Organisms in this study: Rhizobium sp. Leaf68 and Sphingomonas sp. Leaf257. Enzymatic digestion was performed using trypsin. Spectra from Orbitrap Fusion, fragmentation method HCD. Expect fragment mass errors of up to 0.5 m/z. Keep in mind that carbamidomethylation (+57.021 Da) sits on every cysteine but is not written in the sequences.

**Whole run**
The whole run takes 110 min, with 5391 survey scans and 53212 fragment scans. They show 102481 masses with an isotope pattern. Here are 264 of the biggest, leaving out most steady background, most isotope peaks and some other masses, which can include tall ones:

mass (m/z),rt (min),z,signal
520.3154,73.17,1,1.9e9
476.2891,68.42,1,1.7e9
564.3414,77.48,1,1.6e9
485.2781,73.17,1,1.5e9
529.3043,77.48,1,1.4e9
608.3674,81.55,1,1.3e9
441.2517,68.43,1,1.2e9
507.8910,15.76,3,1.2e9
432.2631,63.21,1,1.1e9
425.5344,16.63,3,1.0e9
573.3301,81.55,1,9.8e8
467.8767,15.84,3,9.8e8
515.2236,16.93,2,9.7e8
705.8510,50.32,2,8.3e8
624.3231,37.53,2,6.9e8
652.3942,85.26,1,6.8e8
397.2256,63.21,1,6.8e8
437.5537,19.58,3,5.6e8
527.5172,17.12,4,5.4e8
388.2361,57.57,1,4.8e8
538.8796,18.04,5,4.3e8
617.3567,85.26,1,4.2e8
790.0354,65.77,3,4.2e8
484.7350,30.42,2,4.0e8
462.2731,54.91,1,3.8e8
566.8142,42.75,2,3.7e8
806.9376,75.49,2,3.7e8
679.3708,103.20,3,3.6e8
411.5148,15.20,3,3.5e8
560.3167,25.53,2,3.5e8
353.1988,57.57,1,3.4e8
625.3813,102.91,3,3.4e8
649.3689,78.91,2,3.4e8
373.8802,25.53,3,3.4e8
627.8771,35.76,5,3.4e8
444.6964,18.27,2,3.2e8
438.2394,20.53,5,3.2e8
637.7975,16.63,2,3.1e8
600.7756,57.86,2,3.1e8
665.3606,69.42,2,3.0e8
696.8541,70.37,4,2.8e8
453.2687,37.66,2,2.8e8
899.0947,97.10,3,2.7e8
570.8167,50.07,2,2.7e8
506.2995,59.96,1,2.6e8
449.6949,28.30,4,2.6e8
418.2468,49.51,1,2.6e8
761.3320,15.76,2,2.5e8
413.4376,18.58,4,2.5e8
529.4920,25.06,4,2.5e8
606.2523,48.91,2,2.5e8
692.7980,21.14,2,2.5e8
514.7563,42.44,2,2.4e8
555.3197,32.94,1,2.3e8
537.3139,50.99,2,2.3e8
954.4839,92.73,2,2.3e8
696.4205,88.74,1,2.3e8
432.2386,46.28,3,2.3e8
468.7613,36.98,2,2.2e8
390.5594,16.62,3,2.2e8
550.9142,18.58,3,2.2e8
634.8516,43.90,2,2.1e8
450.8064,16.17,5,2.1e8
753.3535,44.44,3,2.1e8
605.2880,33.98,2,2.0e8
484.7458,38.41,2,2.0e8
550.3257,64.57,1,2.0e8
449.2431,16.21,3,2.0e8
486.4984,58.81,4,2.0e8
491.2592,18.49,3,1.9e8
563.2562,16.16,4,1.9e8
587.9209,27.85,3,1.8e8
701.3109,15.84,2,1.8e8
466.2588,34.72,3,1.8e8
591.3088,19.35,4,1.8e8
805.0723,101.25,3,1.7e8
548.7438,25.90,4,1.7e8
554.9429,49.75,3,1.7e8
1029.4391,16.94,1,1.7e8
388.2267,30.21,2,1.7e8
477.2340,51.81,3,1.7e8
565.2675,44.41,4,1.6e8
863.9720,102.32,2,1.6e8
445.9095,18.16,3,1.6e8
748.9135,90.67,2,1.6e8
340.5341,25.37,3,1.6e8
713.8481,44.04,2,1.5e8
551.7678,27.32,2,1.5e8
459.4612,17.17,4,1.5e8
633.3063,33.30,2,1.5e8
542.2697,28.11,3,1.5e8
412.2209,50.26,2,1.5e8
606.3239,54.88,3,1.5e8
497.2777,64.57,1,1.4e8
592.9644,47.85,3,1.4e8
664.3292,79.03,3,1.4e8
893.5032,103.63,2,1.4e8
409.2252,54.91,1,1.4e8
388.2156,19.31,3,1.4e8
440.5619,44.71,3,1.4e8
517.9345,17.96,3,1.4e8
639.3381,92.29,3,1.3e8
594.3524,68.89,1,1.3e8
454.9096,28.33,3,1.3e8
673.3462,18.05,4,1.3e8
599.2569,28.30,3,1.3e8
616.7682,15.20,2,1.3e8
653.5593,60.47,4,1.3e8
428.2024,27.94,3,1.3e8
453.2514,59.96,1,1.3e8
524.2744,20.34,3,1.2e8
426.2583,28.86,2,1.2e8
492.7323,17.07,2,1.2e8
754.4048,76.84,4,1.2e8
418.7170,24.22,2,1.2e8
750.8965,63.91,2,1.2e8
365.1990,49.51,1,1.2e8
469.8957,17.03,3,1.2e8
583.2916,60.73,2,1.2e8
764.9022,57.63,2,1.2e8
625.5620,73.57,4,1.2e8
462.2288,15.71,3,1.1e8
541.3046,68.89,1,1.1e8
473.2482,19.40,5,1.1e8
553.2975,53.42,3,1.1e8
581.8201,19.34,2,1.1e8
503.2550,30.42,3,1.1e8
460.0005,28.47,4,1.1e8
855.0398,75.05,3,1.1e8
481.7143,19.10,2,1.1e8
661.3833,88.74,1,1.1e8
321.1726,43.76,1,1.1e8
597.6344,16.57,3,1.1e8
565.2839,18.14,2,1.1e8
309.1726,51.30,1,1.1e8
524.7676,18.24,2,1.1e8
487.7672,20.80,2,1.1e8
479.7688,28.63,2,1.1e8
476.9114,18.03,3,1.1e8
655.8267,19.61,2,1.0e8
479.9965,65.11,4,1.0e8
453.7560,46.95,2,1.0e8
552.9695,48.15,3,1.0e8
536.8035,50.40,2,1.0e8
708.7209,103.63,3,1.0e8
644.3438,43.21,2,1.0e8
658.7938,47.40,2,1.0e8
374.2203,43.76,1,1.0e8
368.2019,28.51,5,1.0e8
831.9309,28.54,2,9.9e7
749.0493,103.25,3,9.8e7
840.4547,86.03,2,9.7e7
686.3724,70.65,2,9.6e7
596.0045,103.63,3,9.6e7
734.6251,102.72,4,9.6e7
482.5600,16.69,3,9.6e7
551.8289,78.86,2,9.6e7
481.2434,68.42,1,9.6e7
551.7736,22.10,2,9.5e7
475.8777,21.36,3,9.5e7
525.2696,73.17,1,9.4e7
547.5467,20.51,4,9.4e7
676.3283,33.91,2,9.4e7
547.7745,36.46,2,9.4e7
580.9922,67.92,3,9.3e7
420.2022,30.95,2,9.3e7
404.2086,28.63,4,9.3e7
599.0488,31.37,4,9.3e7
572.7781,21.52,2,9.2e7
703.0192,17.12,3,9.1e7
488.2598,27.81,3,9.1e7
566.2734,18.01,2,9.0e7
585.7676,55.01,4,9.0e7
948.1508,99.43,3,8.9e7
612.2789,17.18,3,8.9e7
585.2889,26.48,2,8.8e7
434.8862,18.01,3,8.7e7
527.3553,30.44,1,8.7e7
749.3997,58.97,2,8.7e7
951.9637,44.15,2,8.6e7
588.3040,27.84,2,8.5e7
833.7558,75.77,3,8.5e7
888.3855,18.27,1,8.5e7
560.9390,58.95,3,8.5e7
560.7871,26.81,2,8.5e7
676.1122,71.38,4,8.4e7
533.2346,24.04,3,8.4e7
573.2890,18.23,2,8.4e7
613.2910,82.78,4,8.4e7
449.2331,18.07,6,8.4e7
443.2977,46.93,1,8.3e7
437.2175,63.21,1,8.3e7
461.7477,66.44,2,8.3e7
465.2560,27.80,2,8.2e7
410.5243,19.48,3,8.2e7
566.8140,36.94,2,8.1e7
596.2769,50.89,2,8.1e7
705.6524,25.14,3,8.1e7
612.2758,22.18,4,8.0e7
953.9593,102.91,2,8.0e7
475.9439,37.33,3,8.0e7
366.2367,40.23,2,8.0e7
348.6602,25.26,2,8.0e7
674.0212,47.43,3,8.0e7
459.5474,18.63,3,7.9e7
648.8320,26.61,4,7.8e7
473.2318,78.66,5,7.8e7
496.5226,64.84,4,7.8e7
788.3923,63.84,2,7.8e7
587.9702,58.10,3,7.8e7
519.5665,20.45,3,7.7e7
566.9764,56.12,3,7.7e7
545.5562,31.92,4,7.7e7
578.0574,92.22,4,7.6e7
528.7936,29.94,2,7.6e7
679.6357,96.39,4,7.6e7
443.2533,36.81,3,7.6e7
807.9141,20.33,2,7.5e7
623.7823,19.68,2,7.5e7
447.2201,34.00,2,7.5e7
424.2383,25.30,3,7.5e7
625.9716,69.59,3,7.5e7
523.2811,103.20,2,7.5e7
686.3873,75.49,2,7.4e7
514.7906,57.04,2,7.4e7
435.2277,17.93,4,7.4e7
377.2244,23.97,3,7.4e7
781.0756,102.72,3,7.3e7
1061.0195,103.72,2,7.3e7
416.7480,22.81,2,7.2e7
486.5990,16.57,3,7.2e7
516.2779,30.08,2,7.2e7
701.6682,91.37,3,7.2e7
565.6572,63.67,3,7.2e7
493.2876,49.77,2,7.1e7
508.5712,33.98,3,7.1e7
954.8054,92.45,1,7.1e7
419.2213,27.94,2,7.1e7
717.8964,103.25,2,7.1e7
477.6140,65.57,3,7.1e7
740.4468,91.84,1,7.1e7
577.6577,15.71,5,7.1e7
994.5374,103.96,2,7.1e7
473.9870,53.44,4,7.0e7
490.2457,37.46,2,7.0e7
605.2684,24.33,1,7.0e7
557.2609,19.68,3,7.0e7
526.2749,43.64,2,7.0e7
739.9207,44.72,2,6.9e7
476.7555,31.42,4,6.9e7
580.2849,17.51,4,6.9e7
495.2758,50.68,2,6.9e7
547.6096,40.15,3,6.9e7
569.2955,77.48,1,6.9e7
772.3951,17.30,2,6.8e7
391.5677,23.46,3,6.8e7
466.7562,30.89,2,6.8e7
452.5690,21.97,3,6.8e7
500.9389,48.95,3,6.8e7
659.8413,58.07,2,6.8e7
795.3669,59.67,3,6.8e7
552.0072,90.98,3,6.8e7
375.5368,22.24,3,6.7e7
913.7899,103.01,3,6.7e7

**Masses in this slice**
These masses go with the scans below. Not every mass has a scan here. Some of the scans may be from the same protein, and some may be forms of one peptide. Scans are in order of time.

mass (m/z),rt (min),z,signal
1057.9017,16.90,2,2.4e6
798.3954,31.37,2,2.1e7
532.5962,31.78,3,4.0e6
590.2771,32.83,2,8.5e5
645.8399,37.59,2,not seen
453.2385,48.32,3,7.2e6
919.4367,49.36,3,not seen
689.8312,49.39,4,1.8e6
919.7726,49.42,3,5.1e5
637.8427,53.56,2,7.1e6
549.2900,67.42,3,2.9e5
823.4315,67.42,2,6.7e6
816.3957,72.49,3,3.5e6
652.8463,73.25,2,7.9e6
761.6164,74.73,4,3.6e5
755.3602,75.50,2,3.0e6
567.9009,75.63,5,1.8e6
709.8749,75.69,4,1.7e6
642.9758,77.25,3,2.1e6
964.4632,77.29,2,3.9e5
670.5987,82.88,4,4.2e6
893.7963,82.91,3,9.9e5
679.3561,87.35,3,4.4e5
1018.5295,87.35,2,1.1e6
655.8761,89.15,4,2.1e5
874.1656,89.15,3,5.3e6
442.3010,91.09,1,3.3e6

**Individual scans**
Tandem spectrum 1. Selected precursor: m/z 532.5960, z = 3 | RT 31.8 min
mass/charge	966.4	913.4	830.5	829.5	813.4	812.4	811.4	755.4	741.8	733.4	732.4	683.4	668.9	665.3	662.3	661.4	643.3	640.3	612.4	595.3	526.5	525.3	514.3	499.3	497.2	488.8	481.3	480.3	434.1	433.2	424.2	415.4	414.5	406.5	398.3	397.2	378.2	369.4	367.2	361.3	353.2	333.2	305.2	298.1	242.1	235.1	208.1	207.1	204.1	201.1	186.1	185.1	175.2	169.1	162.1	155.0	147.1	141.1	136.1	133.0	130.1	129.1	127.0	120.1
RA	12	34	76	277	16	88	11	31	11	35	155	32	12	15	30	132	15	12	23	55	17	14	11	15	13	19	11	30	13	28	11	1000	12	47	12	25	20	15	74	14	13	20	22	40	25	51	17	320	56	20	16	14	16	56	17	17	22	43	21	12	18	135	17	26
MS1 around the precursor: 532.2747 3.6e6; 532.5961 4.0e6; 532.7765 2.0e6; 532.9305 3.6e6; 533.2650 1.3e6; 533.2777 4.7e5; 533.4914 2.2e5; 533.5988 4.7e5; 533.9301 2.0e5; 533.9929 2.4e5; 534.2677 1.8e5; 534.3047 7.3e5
Proposed sequence: LKGPSEATGCDIYGK [high, 99%]
Protein: Cysteine synthase A (HKX05_07675, A0A7Y7UQS2, Sphingomonas sanguinis)
Peaks accounted for: 147.1 is y(1), 204.1 is y(2), 367.2 is y(3), 480.3 is y(4), 755.4 is y(6), 812.4 is y(7), 913.4 is y(8), 612.4 is b(6), 683.4 is b(7), 129.1 is y(1)-H2O, 333.2 is b(7)-H2O++, 136.1 is Imm-Y, 481.3 is y(4) iso1, 813.4 is y(7) iso1

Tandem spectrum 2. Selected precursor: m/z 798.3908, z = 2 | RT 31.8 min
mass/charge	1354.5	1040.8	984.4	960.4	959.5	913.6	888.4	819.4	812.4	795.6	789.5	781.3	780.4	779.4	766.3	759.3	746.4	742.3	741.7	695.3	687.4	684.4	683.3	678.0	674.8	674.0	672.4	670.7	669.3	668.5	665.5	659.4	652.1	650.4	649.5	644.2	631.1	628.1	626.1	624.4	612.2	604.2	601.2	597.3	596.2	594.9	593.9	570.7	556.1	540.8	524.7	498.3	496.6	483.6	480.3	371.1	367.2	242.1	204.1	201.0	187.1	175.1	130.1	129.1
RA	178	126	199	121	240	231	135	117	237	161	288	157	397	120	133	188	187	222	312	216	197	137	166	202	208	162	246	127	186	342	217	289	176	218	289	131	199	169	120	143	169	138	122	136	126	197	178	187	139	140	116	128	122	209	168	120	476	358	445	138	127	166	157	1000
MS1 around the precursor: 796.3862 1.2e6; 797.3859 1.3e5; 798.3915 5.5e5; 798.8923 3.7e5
Same neutral mass as scan 1, in a different charge state and at about the same time. Shared peaks include that scan's b(6), b(7), y(2), y(3), y(4), y(7) and y(8).
Proposed sequence: LKGPSEATGCDIYGK [high, 99%]
Protein: Cysteine synthase A (HKX05_07675, A0A7Y7UQS2, Sphingomonas sanguinis)
Peaks accounted for: 204.1 is y(2), 367.2 is y(3), 480.3 is y(4), 812.4 is y(7), 913.6 is y(8), 984.4 is y(9), 649.5 is y(12)++, 1354.5 is y(13), 678.0 is y(13)++, 741.7 is y(14)++, 242.1 is b(2), 612.2 is b(6), 683.3 is b(7), 129.1 is y(1)-H2O, 187.1 is y(2)-NH3, 665.5 is b(7)-H2O, 766.3 is b(8)-H2O, 789.5 is precursor-H2O++

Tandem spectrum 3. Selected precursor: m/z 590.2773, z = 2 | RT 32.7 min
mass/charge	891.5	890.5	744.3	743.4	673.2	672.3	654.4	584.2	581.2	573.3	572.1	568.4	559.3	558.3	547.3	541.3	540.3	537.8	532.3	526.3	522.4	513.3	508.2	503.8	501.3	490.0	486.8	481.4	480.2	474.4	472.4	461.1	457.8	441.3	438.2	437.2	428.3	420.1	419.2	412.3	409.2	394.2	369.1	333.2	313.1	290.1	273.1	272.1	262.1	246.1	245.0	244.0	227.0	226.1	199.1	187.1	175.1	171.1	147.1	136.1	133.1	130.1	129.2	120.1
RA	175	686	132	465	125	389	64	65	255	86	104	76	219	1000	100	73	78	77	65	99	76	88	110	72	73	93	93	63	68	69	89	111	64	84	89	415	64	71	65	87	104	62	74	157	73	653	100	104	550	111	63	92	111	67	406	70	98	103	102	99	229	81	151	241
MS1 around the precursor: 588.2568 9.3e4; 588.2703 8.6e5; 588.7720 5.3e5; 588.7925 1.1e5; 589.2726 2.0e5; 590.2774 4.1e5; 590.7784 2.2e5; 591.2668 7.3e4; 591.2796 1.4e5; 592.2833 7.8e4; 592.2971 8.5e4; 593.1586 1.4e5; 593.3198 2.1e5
Proposed sequence: CEFANPGASVK [high, 99%]
Protein: Cysteine synthase A (HKX05_07675, A0A7Y7UQS2, Sphingomonas sanguinis)
Peaks accounted for: 147.1 is y(1), 246.1 is y(2), 333.2 is y(3), 558.3 is y(6), 672.3 is y(7), 743.4 is y(8), 890.5 is y(9), 290.1 is b(2), 437.2 is b(3), 508.2 is b(4), 129.2 is y(1)-H2O, 540.3 is y(6)-H2O, 654.4 is y(7)-H2O, 501.3 is y(10)-H2O++, 272.1 is b(2)-H2O, 419.2 is b(3)-H2O, 420.1 is b(3)-NH3, 133.1 is a(1), 262.1 is a(2), 409.2 is a(3), 480.2 is a(4), 581.2 is precursor-H2O++, 120.1 is Imm-F, 438.2 is b(3) iso1, 559.3 is y(6) iso1, 673.2 is y(7) iso1, 744.3 is y(8) iso1, 891.5 is y(9) iso1

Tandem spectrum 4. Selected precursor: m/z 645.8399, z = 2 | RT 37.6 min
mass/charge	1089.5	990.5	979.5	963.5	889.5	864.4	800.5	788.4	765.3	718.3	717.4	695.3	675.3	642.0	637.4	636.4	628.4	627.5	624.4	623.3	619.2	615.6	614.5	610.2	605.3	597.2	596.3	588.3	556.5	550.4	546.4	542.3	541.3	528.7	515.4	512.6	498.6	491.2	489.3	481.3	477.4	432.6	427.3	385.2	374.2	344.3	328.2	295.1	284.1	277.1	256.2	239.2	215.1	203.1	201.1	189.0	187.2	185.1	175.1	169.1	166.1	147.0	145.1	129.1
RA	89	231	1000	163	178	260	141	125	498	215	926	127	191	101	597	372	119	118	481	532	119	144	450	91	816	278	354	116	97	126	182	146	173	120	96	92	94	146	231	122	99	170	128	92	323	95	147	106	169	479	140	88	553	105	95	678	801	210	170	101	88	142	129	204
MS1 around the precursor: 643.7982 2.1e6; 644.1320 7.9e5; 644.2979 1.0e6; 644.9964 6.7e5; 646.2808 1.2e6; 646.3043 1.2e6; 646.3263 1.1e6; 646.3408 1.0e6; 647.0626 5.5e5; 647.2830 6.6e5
Proposed sequence: TIIVM[Oxidation]PETQSR [high, 99%]
Protein: Cysteine synthase A (HKX05_07675, A0A7Y7UQS2, Sphingomonas sanguinis)
Peaks accounted for: 175.1 is y(1), 491.2 is y(4), 717.4 is y(6), 864.4 is y(7), 963.5 is y(8), 215.1 is b(2), 328.2 is b(3), 427.3 is b(4), 800.5 is b(7), 556.5 is b(5)-H2O, 187.2 is a(2), 636.4 is precursor-H2O++, 718.3 is y(6) iso1

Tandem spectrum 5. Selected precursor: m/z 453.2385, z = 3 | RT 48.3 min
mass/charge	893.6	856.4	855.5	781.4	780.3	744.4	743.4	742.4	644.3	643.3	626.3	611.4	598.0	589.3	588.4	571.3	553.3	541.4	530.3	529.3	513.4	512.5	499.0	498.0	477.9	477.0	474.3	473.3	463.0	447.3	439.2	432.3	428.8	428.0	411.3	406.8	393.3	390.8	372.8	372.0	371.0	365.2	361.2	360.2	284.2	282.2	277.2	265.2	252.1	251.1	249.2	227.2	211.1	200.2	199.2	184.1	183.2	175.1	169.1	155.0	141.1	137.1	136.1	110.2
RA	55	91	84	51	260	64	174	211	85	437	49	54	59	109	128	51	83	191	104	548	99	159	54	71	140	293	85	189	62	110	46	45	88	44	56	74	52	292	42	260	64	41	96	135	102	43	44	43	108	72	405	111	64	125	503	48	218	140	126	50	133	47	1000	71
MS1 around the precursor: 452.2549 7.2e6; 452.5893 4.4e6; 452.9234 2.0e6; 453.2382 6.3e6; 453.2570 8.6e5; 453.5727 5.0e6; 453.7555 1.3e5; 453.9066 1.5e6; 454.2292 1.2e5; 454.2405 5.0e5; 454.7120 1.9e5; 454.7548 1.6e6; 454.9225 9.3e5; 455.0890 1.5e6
Proposed sequence: YLSTLHNPAWR [high, 99%]
Protein: a variant or close relative of Cysteine synthase A (HKX05_07675, A0A7Y7UQS2, Sphingomonas sanguinis)
Peaks accounted for: 175.1 is y(1), 432.3 is y(3), 529.3 is y(4), 265.2 is y(4)++, 643.3 is y(5), 780.3 is y(6), 390.8 is y(6)++, 893.6 is y(7), 498.0 is y(8)++, 541.4 is y(9)++, 598.0 is y(10)++, 277.2 is b(2), 626.3 is y(5)-NH3, 249.2 is a(2), 110.2 is Imm-H, 136.1 is Imm-Y, 530.3 is y(4) iso1, 644.3 is y(5) iso1, 781.4 is y(6) iso1

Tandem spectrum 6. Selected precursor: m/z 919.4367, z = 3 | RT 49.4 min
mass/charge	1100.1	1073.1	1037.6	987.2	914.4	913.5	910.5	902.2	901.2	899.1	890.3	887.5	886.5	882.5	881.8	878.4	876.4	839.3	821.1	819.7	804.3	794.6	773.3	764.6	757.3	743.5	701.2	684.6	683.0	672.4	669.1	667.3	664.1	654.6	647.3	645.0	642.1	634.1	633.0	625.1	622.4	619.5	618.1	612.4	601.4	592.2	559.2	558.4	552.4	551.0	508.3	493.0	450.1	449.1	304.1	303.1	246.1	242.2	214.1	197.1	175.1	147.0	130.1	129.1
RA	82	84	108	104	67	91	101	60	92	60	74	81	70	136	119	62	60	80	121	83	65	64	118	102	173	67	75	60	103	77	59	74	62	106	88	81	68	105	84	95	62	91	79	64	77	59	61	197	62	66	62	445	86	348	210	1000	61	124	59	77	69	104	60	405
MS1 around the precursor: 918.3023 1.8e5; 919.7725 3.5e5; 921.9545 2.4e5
Against scan 3, this peptide measures about 1576.75 Da heavier. Recurring here: scan 3's y(1), y(2), y(6), y(7), y(8) and y(9).
Proposed sequence: LKGPSEATGCDIYGKCEFANPGASVK [high, 99%]
Protein: Cysteine synthase A (HKX05_07675, A0A7Y7UQS2, Sphingomonas sanguinis)
Peaks accounted for: 147.0 is y(1), 246.1 is y(2), 558.4 is y(6), 672.4 is y(7), 743.5 is y(8), 890.3 is y(9), 683.0 is y(13)++, 764.6 is y(14)++, 821.1 is y(15)++, 878.4 is y(16)++, 987.2 is y(18)++, 1037.6 is y(19)++, 1073.1 is y(20)++, 839.3 is y(24)+++, 881.8 is y(25)+++, 242.2 is b(2), 612.4 is b(6), 1100.1 is b(20)++, 129.1 is y(1)-H2O, 214.1 is a(2), 913.5 is precursor-H2O+++, 559.2 is y(6) iso1

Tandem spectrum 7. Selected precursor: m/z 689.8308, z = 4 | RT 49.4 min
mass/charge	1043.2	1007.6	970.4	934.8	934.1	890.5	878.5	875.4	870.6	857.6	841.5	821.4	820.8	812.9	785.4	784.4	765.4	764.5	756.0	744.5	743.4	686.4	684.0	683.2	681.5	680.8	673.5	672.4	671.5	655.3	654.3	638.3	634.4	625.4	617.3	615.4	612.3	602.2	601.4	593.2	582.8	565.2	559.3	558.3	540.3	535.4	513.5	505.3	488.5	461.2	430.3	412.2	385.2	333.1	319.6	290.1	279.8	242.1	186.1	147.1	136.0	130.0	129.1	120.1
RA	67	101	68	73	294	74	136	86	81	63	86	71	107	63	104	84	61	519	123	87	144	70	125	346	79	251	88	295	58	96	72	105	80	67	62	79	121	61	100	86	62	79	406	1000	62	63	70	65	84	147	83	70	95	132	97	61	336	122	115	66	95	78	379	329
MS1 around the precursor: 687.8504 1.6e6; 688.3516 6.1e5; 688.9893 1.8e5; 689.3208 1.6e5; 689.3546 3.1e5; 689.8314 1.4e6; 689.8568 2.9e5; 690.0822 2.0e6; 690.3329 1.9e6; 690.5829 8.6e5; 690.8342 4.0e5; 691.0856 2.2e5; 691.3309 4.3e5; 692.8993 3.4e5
The same neutral mass as scan 6, at another charge and at about the same time. The peaks in common include that scan's y(6), y(7), y(8), y(9), y(13)++, y(14)++, y(15)++ and y(16)++.
Proposed sequence: LKGPSEATGCDIYGKCEFANPGASVK [high, 99%]
Protein: Cysteine synthase A (HKX05_07675, A0A7Y7UQS2, Sphingomonas sanguinis)
Peaks accounted for: 147.1 is y(1), 333.1 is y(3), 461.2 is y(5), 558.3 is y(6), 279.8 is y(6)++, 672.4 is y(7), 743.4 is y(8), 890.5 is y(9), 683.2 is y(13)++, 764.5 is y(14)++, 820.8 is y(15)++, 878.5 is y(16)++, 242.1 is b(2), 612.3 is b(6), 784.4 is b(8), 841.5 is b(9), 615.4 is b(12)++, 934.1 is b(17)++, 1007.6 is b(18)++, 1043.2 is b(19)++, 129.1 is y(1)-H2O, 540.3 is y(6)-H2O, 655.3 is y(7)-NH3 or a(7), 120.1 is Imm-F, 136.0 is Imm-Y, 559.3 is y(6) iso1, 673.5 is y(7) iso1, 744.5 is y(8) iso1

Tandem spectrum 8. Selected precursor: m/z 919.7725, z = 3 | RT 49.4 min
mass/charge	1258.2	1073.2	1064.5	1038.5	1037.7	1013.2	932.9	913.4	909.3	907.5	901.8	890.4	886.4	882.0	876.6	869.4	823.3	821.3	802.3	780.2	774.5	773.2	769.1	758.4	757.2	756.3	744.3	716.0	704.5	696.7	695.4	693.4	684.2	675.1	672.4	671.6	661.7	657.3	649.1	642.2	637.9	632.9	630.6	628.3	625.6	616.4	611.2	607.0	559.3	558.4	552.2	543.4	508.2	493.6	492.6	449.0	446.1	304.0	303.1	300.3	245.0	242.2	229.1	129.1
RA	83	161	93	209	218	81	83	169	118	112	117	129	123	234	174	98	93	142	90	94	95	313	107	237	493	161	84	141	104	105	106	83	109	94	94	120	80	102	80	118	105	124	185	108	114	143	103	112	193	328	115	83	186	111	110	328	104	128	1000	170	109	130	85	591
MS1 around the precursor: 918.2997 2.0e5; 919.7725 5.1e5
Proposed sequence: LKGPSEATGCDIYGKCEFANPGASVK isolated at M+1 [fairly high, 85%]
Protein: Cysteine synthase A (HKX05_07675, A0A7Y7UQS2, Sphingomonas sanguinis)
Peaks accounted for: 558.4 is y(6), 890.4 is y(9), 821.3 is y(15)++, 1037.7 is y(19)++, 1073.2 is y(20)++, 1258.2 is y(24)++, 882.0 is y(25)+++, 696.7 is b(13)++, 129.1 is y(1)-H2O, 229.1 is y(2)-NH3, 242.2 is b(2) or b(5)++, 869.4 is b(16)++ or y(16)-H2O++, 913.4 is precursor-H2O+++

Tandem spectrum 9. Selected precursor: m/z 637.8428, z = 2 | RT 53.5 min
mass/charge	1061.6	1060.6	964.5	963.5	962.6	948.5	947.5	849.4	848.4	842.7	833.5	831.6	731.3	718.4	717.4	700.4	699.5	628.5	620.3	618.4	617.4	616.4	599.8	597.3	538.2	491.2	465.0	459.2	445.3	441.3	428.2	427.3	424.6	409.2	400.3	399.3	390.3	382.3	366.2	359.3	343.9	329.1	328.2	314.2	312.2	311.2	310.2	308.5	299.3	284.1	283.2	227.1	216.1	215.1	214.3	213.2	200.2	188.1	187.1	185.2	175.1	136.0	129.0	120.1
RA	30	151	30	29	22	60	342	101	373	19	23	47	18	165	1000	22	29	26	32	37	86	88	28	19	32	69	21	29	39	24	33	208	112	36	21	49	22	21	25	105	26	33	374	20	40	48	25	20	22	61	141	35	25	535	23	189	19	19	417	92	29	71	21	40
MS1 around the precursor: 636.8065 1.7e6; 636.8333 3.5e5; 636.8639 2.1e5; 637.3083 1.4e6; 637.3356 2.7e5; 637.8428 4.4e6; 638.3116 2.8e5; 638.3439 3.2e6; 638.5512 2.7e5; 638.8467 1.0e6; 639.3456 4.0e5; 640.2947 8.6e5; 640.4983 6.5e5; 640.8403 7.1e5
Compared with scan 4, this peptide measures about 15.99 Da lighter. The peaks in common include that scan's b(2), b(3), b(4), y(1), y(4) and y(6). Moved by the same mass: scan 4's y(7) to 848.4, y(8) to 947.5.
Proposed sequence: TIIVMPETQSR [high, 99%]
Protein: Cysteine synthase A (HKX05_07675, A0A7Y7UQS2, Sphingomonas sanguinis)
Peaks accounted for: 175.1 is y(1), 390.3 is y(3), 491.2 is y(4), 620.3 is y(5), 717.4 is y(6), 359.3 is y(6)++, 848.4 is y(7), 424.6 is y(7)++, 947.5 is y(8), 1060.6 is y(9), 215.1 is b(2), 328.2 is b(3), 427.3 is b(4), 310.2 is b(3)-H2O, 409.2 is b(4)-H2O, 187.1 is a(2), 399.3 is a(4), 428.2 is b(4) iso1, 718.4 is y(6) iso1, 849.4 is y(7) iso1, 948.5 is y(8) iso1, 1061.6 is y(9) iso1

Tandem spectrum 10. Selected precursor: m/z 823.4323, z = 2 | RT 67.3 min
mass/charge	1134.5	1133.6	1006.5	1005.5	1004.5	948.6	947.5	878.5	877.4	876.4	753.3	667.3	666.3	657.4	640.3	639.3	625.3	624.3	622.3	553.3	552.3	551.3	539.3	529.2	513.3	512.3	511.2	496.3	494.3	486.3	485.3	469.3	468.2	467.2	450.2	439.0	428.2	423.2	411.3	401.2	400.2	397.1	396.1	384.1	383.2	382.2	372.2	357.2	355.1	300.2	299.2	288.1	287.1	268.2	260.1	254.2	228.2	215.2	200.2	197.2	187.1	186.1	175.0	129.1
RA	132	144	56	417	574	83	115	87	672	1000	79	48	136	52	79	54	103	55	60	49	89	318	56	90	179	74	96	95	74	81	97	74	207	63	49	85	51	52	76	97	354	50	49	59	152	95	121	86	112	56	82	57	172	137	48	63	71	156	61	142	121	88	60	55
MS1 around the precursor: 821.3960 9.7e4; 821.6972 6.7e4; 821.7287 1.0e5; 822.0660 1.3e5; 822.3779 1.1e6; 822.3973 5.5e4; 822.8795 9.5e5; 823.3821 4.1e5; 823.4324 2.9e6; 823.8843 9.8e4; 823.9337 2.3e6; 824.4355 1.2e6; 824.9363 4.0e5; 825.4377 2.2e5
Proposed sequence: ITANLEGAPIDTQFR [high, 99%]
Protein: Cysteine synthase A (HKX05_07675, A0A7Y7UQS2, Sphingomonas sanguinis)
Peaks accounted for: 175.0 is y(1), 450.2 is y(3), 551.3 is y(4), 666.3 is y(5), 876.4 is y(7), 439.0 is y(7)++, 947.5 is y(8), 1004.5 is y(9), 1133.6 is y(10), 215.2 is b(2), 400.2 is b(4), 513.3 is b(5), 197.2 is b(2)-H2O, 268.2 is b(3)-H2O, 382.2 is b(4)-H2O, 383.2 is b(4)-NH3, 496.3 is b(5)-NH3, 624.3 is b(6)-H2O, 625.3 is b(6)-NH3, 753.3 is b(8)-NH3, 187.1 is a(2), 372.2 is a(4), 485.3 is a(5), 401.2 is b(4) iso1, 552.3 is y(4) iso1, 667.3 is y(5) iso1, 877.4 is y(7) iso1, 948.6 is y(8) iso1, 1005.5 is y(9) iso1

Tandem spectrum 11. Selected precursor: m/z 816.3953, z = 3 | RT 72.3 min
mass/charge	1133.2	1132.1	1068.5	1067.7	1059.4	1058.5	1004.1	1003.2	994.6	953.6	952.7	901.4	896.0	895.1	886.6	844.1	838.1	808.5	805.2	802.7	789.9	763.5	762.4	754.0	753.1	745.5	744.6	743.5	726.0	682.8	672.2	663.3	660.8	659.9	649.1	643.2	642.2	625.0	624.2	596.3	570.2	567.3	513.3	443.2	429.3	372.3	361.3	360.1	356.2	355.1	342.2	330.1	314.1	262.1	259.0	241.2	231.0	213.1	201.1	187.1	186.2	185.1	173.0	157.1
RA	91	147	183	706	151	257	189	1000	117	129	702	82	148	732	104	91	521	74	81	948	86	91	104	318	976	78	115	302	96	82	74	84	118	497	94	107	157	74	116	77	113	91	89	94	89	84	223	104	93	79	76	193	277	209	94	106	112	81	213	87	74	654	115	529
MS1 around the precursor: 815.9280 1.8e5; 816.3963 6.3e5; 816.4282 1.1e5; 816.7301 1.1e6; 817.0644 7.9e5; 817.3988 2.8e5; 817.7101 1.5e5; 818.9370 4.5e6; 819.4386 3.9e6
Proposed sequence: IAEETDNAVWANQFDNIANRR [high, 99%]
Protein: Cysteine synthase A (HKX05_07675, A0A7Y7UQS2, Sphingomonas sanguinis)
Peaks accounted for: 743.5 is y(6), 372.3 is y(6)++, 567.3 is y(9)++, 624.2 is y(10)++, 659.9 is y(11)++, 753.1 is y(12)++, 802.7 is y(13)++, 838.1 is y(14)++, 895.1 is y(15)++, 952.7 is y(16)++, 1003.2 is y(17)++, 1067.7 is y(18)++, 1132.1 is y(19)++, 185.1 is b(2), 314.1 is b(3), 443.2 is b(4), 157.1 is a(2) or y(1)-H2O, 744.6 is y(6) iso1

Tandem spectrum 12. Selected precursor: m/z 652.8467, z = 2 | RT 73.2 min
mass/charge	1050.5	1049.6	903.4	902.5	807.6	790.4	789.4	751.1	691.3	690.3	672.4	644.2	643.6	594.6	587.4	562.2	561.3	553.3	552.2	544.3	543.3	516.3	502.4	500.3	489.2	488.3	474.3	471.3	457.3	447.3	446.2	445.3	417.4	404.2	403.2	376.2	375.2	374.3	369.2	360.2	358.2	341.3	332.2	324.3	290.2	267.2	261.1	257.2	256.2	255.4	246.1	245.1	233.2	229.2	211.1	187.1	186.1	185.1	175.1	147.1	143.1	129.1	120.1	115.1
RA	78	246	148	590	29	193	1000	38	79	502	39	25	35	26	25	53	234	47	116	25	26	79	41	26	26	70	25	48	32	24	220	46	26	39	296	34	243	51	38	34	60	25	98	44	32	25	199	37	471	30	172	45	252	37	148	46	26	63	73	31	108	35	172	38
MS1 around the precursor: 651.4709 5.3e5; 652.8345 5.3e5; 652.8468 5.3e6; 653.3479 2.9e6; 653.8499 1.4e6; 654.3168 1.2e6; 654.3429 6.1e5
Proposed sequence: AALFIVEDAEAR [high, 99%]
Protein: Cysteine synthase A (HKX05_07675, A0A7Y7UQS2, Sphingomonas sanguinis)
Peaks accounted for: 175.1 is y(1), 246.1 is y(2), 375.2 is y(3), 446.2 is y(4), 561.3 is y(5), 690.3 is y(6), 789.4 is y(7), 902.5 is y(8), 1049.6 is y(9), 143.1 is b(2), 256.2 is b(3), 403.2 is b(4), 516.3 is b(5), 229.2 is y(2)-NH3, 358.2 is y(3)-NH3, 543.3 is y(5)-H2O, 672.4 is y(6)-H2O, 115.1 is a(2), 488.3 is a(5), 587.4 is a(6), 120.1 is Imm-F, 376.2 is y(3) iso1, 404.2 is b(4) iso1, 447.3 is y(4) iso1, 562.2 is y(5) iso1, 691.3 is y(6) iso1, 790.4 is y(7) iso1, 903.4 is y(8) iso1, 1050.5 is y(9) iso1

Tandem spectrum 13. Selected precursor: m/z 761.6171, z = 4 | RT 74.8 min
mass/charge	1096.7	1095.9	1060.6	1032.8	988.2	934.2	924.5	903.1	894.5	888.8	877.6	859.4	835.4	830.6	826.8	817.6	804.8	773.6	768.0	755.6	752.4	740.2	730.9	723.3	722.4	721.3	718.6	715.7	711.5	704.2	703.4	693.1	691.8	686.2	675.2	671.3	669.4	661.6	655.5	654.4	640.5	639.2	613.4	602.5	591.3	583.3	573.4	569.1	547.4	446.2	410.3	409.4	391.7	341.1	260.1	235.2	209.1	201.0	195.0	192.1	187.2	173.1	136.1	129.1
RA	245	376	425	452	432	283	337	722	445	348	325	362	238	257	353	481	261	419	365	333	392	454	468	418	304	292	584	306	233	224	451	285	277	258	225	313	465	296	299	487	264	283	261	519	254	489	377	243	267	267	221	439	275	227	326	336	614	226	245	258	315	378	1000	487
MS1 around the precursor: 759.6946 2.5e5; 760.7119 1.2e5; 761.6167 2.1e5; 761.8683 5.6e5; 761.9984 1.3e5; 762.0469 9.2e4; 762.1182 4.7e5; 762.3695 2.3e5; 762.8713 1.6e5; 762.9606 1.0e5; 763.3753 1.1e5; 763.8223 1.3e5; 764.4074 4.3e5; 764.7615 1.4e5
Proposed sequence: AHDESVTIALSDPHGAALYDYYAHGELK [high, 99%]
Protein: Cysteine synthase A (HKX05_07675, A0A7Y7UQS2, Sphingomonas sanguinis)
Peaks accounted for: 260.1 is y(2), 195.0 is y(3)++, 446.2 is y(4), 583.3 is y(5), 654.4 is y(6), 817.6 is y(7), 409.4 is y(7)++, 903.1 is y(16)++, 602.5 is y(16)+++, 1060.6 is y(19)++, 209.1 is b(2), 639.2 is b(6), 740.2 is b(7), 924.5 is b(9), 1032.8 is b(20)++, 129.1 is y(1)-H2O, 835.4 is b(8)-H2O or y(23)+++, 136.1 is Imm-Y

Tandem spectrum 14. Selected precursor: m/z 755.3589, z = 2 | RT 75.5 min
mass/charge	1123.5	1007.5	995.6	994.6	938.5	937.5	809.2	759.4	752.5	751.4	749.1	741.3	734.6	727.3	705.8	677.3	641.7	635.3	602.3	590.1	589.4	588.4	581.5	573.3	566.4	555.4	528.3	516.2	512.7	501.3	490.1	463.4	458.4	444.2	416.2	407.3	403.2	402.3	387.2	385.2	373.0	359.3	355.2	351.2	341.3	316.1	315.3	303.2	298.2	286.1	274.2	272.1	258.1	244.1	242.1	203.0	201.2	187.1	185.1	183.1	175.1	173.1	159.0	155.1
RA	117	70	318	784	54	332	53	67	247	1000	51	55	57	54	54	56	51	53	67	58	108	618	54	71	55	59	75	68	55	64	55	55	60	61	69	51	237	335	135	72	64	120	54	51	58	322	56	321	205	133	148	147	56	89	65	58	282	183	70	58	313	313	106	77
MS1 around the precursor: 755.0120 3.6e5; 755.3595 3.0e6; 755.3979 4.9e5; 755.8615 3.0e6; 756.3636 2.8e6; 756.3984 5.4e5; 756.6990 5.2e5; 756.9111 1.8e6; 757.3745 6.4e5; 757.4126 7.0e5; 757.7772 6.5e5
Proposed sequence: LSDAEGWYWVQR [low, 50%] or ISDAEGWYWVQR [low, 50%]
Leucine and isoleucine cannot be told apart here.
Protein: Cysteine synthase A (HKX05_07675, A0A7Y7UQS2, Sphingomonas sanguinis)
Fragments explained for the first candidate: 175.1 is y(1), 303.2 is y(2), 402.3 is y(3), 588.4 is y(4), 751.4 is y(5), 937.5 is y(6), 994.6 is y(7), 1123.5 is y(8), 201.2 is b(2), 316.1 is b(3), 387.2 is b(4), 516.2 is b(5), 573.3 is b(6), 759.4 is b(7), 286.1 is y(2)-NH3, 385.2 is y(3)-NH3, 183.1 is b(2)-H2O, 298.2 is b(3)-H2O, 741.3 is b(7)-H2O, 173.1 is a(2), 359.3 is a(4), 159.0 is Imm-W, 589.4 is y(4) iso1, 752.5 is y(5) iso1, 938.5 is y(6) iso1, 995.6 is y(7) iso1

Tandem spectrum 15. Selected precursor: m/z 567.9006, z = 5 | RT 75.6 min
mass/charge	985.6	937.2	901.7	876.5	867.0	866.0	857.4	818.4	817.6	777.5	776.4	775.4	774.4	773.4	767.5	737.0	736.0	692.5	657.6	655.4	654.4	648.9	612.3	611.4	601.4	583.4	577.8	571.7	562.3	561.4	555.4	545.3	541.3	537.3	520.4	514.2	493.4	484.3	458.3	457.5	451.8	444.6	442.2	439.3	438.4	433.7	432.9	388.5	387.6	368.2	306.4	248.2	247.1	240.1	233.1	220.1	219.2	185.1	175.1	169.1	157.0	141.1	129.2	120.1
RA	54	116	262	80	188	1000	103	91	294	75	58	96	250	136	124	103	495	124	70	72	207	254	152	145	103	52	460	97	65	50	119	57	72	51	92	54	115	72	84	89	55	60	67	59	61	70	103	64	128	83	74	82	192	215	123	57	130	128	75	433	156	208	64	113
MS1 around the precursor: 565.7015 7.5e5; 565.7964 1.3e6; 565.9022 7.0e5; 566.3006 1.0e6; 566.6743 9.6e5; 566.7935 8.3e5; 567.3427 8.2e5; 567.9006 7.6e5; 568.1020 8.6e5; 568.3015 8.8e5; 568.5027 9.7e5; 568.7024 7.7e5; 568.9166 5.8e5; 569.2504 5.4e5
Proposed sequence: ALGAELVLVPAAPYSSPCHFVHTSRR [high, 99%]
Protein: Cysteine synthase A (HKX05_07675, A0A7Y7UQS2, Sphingomonas sanguinis)
Peaks accounted for: 175.1 is y(1), 451.8 is y(7)++, 520.4 is y(8)++, 648.9 is y(10)++, 692.5 is y(11)++, 736.0 is y(12)++, 817.6 is y(13)++, 866.0 is y(14)++, 577.8 is y(14)+++, 901.7 is y(15)++, 937.2 is y(16)++, 985.6 is y(17)++, 185.1 is b(2), 442.2 is b(5), 555.4 is b(6), 654.4 is b(7), 767.5 is b(8), 773.4 is b(22)+++, 537.3 is b(6)-H2O, 120.1 is Imm-F, 655.4 is b(7) iso1

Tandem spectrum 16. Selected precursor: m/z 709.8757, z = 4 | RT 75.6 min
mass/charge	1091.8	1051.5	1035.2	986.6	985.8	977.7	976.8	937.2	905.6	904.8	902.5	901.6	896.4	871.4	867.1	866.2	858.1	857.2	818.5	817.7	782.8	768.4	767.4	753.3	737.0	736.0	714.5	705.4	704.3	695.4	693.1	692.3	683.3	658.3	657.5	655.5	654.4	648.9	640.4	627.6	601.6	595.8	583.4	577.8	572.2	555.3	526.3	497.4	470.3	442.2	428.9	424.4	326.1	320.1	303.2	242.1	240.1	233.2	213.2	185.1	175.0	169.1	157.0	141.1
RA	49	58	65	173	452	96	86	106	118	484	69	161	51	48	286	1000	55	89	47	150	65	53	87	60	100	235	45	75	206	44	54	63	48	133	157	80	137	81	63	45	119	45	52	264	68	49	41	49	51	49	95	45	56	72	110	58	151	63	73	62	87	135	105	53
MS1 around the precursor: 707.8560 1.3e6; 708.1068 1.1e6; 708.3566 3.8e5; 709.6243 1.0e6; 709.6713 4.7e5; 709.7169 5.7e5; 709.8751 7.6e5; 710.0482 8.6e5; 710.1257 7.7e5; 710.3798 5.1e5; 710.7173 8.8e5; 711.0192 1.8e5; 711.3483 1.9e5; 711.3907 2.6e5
Proposed sequence: ALGAELVLVPAAPYSSPCHFVHTSRR isolated at M+1 [high, 99%]
Protein: Cysteine synthase A (HKX05_07675, A0A7Y7UQS2, Sphingomonas sanguinis)
Peaks accounted for: 175.0 is y(1), 648.9 is y(10)++, 692.3 is y(11)++, 736.0 is y(12)++, 817.7 is y(13)++, 866.2 is y(14)++, 577.8 is y(14)+++, 901.6 is y(15)++, 937.2 is y(16)++, 985.8 is y(17)++, 657.5 is y(17)+++, 1035.2 is y(18)++, 185.1 is b(2), 242.1 is b(3), 442.2 is b(5), 555.3 is b(6), 654.4 is b(7), 767.4 is b(8), 601.6 is y(15)+++ or b(13)++, 768.4 is b(8) iso1

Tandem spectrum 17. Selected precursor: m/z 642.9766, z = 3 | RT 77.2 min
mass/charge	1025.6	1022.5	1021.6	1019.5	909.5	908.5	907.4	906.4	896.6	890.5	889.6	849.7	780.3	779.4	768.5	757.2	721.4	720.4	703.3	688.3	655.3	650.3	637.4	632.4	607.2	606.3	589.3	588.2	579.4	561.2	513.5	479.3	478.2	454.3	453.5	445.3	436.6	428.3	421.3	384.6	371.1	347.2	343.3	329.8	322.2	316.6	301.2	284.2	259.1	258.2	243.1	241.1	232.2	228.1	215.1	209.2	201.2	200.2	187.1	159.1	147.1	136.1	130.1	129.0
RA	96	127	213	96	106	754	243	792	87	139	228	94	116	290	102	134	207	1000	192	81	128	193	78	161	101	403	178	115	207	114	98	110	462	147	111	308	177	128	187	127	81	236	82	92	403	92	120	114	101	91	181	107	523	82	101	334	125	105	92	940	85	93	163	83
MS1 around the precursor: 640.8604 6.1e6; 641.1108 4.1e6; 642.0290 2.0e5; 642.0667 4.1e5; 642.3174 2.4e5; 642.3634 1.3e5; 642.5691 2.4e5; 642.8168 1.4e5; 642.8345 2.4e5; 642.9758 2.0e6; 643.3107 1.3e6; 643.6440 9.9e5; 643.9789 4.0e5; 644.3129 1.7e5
Proposed sequence: AHIVGTAEEIWNQMDGR [high, 99%]
Protein: Cysteine synthase A (HKX05_07675, A0A7Y7UQS2, Sphingomonas sanguinis)
Peaks accounted for: 232.2 is y(2), 347.2 is y(3), 478.2 is y(4), 606.3 is y(5), 720.4 is y(6), 906.4 is y(7), 1019.5 is y(8), 209.2 is b(2), 322.2 is b(3), 421.3 is b(4), 579.4 is b(6), 650.3 is b(7), 779.4 is b(8), 908.5 is b(9), 1021.6 is b(10), 589.3 is y(5)-NH3, 703.3 is y(6)-NH3, 632.4 is b(7)-H2O, 637.4 is precursor-H2O+++, 159.1 is Imm-W, 479.3 is y(4) iso1, 607.2 is y(5) iso1, 721.4 is y(6) iso1, 780.3 is b(8) iso1, 907.4 is y(7) iso1, 909.5 is b(9) iso1, 1022.5 is b(10) iso1

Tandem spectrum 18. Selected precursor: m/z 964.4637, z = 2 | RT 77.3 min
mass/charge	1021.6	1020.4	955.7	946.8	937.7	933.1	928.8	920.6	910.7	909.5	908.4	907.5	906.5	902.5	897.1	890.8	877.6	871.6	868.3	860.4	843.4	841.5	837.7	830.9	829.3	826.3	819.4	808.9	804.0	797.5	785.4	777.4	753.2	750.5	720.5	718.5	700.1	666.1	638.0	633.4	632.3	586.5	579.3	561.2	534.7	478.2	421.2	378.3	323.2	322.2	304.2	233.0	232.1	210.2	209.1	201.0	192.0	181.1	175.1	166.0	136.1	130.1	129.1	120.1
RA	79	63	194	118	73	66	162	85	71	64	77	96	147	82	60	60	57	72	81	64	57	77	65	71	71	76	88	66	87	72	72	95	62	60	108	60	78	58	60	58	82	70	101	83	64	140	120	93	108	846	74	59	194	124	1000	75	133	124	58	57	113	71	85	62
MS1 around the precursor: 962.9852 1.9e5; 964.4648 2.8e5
Proposed sequence: AHIVGTAEEIWNQMDGR isolated at M+1 [high, 99%]
Protein: Cysteine synthase A (HKX05_07675, A0A7Y7UQS2, Sphingomonas sanguinis)
Peaks accounted for: 175.1 is y(1), 232.1 is y(2), 720.5 is y(6), 906.5 is y(7), 928.8 is y(16)++, 209.1 is b(2), 322.2 is b(3), 421.2 is b(4), 579.3 is b(6), 908.4 is b(9), 1021.6 is b(10), 304.2 is b(3)-H2O, 561.2 is b(6)-H2O, 632.3 is b(7)-H2O, 181.1 is a(2), 478.2 is y(4) or b(5), 907.5 is y(7) iso1

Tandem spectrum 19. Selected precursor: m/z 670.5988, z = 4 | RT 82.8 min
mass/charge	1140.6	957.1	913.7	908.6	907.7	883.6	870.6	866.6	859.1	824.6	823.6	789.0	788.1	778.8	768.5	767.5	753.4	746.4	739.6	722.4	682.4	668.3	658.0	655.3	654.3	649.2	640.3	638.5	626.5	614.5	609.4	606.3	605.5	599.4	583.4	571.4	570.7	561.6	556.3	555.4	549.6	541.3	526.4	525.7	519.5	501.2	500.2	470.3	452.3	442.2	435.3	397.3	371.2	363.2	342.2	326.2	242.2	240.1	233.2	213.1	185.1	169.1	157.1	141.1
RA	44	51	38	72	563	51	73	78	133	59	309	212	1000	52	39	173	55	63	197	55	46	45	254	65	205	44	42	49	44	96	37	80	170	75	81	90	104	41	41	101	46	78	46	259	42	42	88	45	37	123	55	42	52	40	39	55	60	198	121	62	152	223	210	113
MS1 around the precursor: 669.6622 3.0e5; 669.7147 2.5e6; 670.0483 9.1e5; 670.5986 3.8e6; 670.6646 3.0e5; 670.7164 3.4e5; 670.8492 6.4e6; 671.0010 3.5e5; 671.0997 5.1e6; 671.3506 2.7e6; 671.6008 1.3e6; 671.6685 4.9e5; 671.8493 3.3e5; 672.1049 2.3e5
Against scan 15, the neutral mass is about 156.10 Da lighter. Recurring here: that scan's b(2), b(5), b(6), b(7) and b(8). Shifted by that mass, divided by the ion's charge: that scan's y(11)++ to 614.5 (y(10)++ here), y(12)++ to 658.0 (y(11)++ here), y(13)++ to 739.6 (y(12)++ here), y(14)++ to 788.1 (y(13)++ here), y(14)+++ to 525.7 (y(13)+++ here).
Proposed sequence: ALGAELVLVPAAPYSSPCHFVHTSR [high, 99%]
Protein: Cysteine synthase A (HKX05_07675, A0A7Y7UQS2, Sphingomonas sanguinis)
Peaks accounted for: 363.2 is y(3), 500.2 is y(4), 599.4 is y(5), 746.4 is y(6), 883.6 is y(7), 1140.6 is y(9), 614.5 is y(10)++, 658.0 is y(11)++, 739.6 is y(12)++, 788.1 is y(13)++, 525.7 is y(13)+++, 823.6 is y(14)++, 859.1 is y(15)++, 907.7 is y(16)++, 957.1 is y(17)++, 185.1 is b(2), 242.2 is b(3), 442.2 is b(5), 555.4 is b(6), 654.3 is b(7), 767.5 is b(8), 866.6 is b(9), 605.5 is y(16)+++ or y(10)-H2O++, 556.3 is b(6) iso1, 655.3 is b(7) iso1, 768.5 is b(8) iso1

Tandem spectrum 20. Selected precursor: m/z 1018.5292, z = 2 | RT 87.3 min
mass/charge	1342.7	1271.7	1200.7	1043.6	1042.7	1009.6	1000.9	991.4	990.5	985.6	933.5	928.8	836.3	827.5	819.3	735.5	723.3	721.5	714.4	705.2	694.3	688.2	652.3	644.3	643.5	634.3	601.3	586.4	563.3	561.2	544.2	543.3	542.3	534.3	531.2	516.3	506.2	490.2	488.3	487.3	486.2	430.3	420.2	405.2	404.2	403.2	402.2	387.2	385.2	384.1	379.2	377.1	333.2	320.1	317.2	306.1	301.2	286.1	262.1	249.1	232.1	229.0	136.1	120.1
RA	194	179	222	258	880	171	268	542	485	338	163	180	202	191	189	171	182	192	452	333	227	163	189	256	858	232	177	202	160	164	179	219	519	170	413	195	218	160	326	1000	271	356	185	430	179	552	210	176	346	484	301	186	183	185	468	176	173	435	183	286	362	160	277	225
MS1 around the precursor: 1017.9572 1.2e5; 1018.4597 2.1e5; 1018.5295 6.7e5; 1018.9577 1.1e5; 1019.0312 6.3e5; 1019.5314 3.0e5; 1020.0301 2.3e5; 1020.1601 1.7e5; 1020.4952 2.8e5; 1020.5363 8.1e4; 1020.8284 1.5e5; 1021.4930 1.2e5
Proposed sequence: IDGFTCAAGTGGTLAGVGLGLK [medium, 70%] or IDGFTCAAGTGGTIAGVGLGLK [very low, 25%]
Leucine and isoleucine cannot be told apart here.
Protein: Cysteine synthase A (HKX05_07675, A0A7Y7UQS2, Sphingomonas sanguinis)
Fragments explained for the first candidate: 317.2 is y(3), 430.3 is y(4), 487.3 is y(5), 586.4 is y(6), 643.5 is y(7), 714.4 is y(8), 827.5 is y(9), 985.6 is y(11), 1042.7 is y(12), 1200.7 is y(14), 1271.7 is y(15), 1342.7 is y(16), 286.1 is b(3), 534.3 is b(5), 694.3 is b(6), 836.3 is b(8), 516.3 is b(5)-H2O, 405.2 is a(4), 506.2 is a(5), 1009.6 is precursor-H2O++, 120.1 is Imm-F, 488.3 is y(5) iso1, 644.3 is y(7) iso1, 1043.6 is y(12) iso1

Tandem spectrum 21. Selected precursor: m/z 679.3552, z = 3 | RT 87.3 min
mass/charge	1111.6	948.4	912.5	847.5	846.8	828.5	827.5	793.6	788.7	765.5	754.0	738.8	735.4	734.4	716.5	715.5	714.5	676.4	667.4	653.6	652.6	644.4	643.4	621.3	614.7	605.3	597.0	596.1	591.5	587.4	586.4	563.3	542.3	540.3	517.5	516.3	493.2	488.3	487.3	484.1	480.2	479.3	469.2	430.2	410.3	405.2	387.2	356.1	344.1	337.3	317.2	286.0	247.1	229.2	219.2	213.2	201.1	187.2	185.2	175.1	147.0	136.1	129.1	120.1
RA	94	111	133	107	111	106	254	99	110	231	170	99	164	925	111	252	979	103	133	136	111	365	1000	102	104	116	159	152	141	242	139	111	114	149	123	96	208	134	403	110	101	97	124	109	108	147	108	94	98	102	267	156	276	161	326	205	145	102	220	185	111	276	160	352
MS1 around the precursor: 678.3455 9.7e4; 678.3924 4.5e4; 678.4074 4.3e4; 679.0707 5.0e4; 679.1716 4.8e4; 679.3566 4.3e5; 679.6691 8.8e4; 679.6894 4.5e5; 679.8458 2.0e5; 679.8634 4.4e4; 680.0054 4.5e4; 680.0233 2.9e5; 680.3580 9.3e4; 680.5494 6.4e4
Proposed sequence: IDGFTCAAGTGGTLAGVGLGLK [medium, 70%] or IDGFTCAAGTGGTIAGVGLGLK [very low, 25%]
Leucine and isoleucine cannot be told apart here.
Protein: Cysteine synthase A (HKX05_07675, A0A7Y7UQS2, Sphingomonas sanguinis)
Fragments explained for the first candidate: 147.0 is y(1), 317.2 is y(3), 430.2 is y(4), 487.3 is y(5), 586.4 is y(6), 643.4 is y(7), 714.5 is y(8), 827.5 is y(9), 229.2 is b(2), 765.5 is b(7), 605.3 is b(13)++, 129.1 is y(1)-H2O, 516.3 is b(5)-H2O, 201.1 is a(2), 120.1 is Imm-F, 488.3 is y(5) iso1, 644.4 is y(7) iso1, 715.5 is y(8) iso1, 828.5 is y(9) iso1

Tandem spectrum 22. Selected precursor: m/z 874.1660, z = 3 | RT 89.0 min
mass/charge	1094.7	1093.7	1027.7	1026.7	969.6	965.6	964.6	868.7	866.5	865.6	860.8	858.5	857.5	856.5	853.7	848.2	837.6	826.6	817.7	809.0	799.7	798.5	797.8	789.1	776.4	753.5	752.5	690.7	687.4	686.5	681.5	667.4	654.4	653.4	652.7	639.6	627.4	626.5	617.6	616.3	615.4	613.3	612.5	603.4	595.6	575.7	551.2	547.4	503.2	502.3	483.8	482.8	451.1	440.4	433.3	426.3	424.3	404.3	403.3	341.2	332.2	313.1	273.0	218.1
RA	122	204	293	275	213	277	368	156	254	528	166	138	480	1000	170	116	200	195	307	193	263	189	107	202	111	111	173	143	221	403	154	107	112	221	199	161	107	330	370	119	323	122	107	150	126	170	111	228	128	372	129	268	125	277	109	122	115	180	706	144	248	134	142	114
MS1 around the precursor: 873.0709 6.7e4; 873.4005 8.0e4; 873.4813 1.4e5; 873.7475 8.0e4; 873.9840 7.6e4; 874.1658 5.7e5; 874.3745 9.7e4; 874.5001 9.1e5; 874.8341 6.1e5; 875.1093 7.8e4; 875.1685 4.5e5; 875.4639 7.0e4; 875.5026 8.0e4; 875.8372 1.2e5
Proposed sequence: GLLRPGGTIVEGTAGNTGIGLALVANAK [high, 99%]
Protein: Cysteine synthase A (HKX05_07675, A0A7Y7UQS2, Sphingomonas sanguinis)
Peaks accounted for: 218.1 is y(2), 332.2 is y(3), 403.3 is y(4), 502.3 is y(5), 615.4 is y(6), 686.5 is y(7), 856.5 is y(9), 969.6 is y(10), 1026.7 is y(11), 440.4 is b(4), 752.5 is b(8), 865.6 is b(9), 433.3 is b(9)++, 964.6 is b(10), 482.8 is b(10)++, 1093.7 is b(11), 547.4 is b(11)++, 626.5 is b(13)++, 690.7 is b(15)++, 826.6 is b(18)++, 681.5 is b(15)-H2O++, 789.1 is b(17)-H2O++, 837.6 is a(9), 817.7 is y(26)+++ or b(18)-H2O++, 404.3 is y(4) iso1, 503.2 is y(5) iso1, 616.3 is y(6) iso1, 687.4 is y(7) iso1, 857.5 is y(9) iso1, 866.5 is b(9) iso1, 965.6 is b(10) iso1, 1094.7 is b(11) iso1

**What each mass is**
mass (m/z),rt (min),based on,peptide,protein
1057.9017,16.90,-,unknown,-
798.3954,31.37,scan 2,LKGPSEATGCDIYGK,Cysteine synthase A (A0A7Y7UQS2)
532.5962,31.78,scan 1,LKGPSEATGCDIYGK,Cysteine synthase A (A0A7Y7UQS2)
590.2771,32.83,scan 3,CEFANPGASVK,Cysteine synthase A (A0A7Y7UQS2)
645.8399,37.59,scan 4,TIIVM[Oxidation]PETQSR,Cysteine synthase A (A0A7Y7UQS2)
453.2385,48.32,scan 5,YLSTLHNPAWR,a variant or close relative of Cysteine synthase A (A0A7Y7UQS2)
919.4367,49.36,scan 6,LKGPSEATGCDIYGKCEFANPGASVK,Cysteine synthase A (A0A7Y7UQS2)
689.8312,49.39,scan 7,LKGPSEATGCDIYGKCEFANPGASVK,Cysteine synthase A (A0A7Y7UQS2)
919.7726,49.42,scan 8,LKGPSEATGCDIYGKCEFANPGASVK isolated at M+1,Cysteine synthase A (A0A7Y7UQS2)
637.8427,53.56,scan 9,TIIVMPETQSR,Cysteine synthase A (A0A7Y7UQS2)
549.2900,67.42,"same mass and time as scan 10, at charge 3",ITANLEGAPIDTQFR,Cysteine synthase A (A0A7Y7UQS2)
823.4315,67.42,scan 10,ITANLEGAPIDTQFR,Cysteine synthase A (A0A7Y7UQS2)
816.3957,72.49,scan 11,IAEETDNAVWANQFDNIANRR,Cysteine synthase A (A0A7Y7UQS2)
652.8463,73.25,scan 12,AALFIVEDAEAR,Cysteine synthase A (A0A7Y7UQS2)
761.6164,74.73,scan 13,AHDESVTIALSDPHGAALYDYYAHGELK,Cysteine synthase A (A0A7Y7UQS2)
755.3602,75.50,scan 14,LSDAEGWYWVQR (I or L uncertain),Cysteine synthase A (A0A7Y7UQS2)
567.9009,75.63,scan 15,ALGAELVLVPAAPYSSPCHFVHTSRR,Cysteine synthase A (A0A7Y7UQS2)
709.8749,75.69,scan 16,ALGAELVLVPAAPYSSPCHFVHTSRR isolated at M+1,Cysteine synthase A (A0A7Y7UQS2)
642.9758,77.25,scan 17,AHIVGTAEEIWNQMDGR,Cysteine synthase A (A0A7Y7UQS2)
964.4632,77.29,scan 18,AHIVGTAEEIWNQMDGR isolated at M+1,Cysteine synthase A (A0A7Y7UQS2)
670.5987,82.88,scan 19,ALGAELVLVPAAPYSSPCHFVHTSR,Cysteine synthase A (A0A7Y7UQS2)
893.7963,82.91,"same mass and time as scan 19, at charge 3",ALGAELVLVPAAPYSSPCHFVHTSR,Cysteine synthase A (A0A7Y7UQS2)
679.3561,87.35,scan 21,IDGFTCAAGTGGTLAGVGLGLK (I or L uncertain),Cysteine synthase A (A0A7Y7UQS2)
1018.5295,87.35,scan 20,IDGFTCAAGTGGTLAGVGLGLK (I or L uncertain),Cysteine synthase A (A0A7Y7UQS2)
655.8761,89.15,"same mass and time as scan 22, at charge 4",GLLRPGGTIVEGTAGNTGIGLALVANAK,Cysteine synthase A (A0A7Y7UQS2)
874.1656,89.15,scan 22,GLLRPGGTIVEGTAGNTGIGLALVANAK,Cysteine synthase A (A0A7Y7UQS2)
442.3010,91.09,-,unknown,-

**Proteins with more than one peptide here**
- Scans 1, 2, 3, 4, 5, 6, 7, 8, 9, 10, 11, 12, 13, 14, 15, 16, 17, 18, 19, 20, 21 and 22: 15 peptides of Cysteine synthase A (HKX05_07675, A0A7Y7UQS2, Sphingomonas sanguinis) or of its close relatives.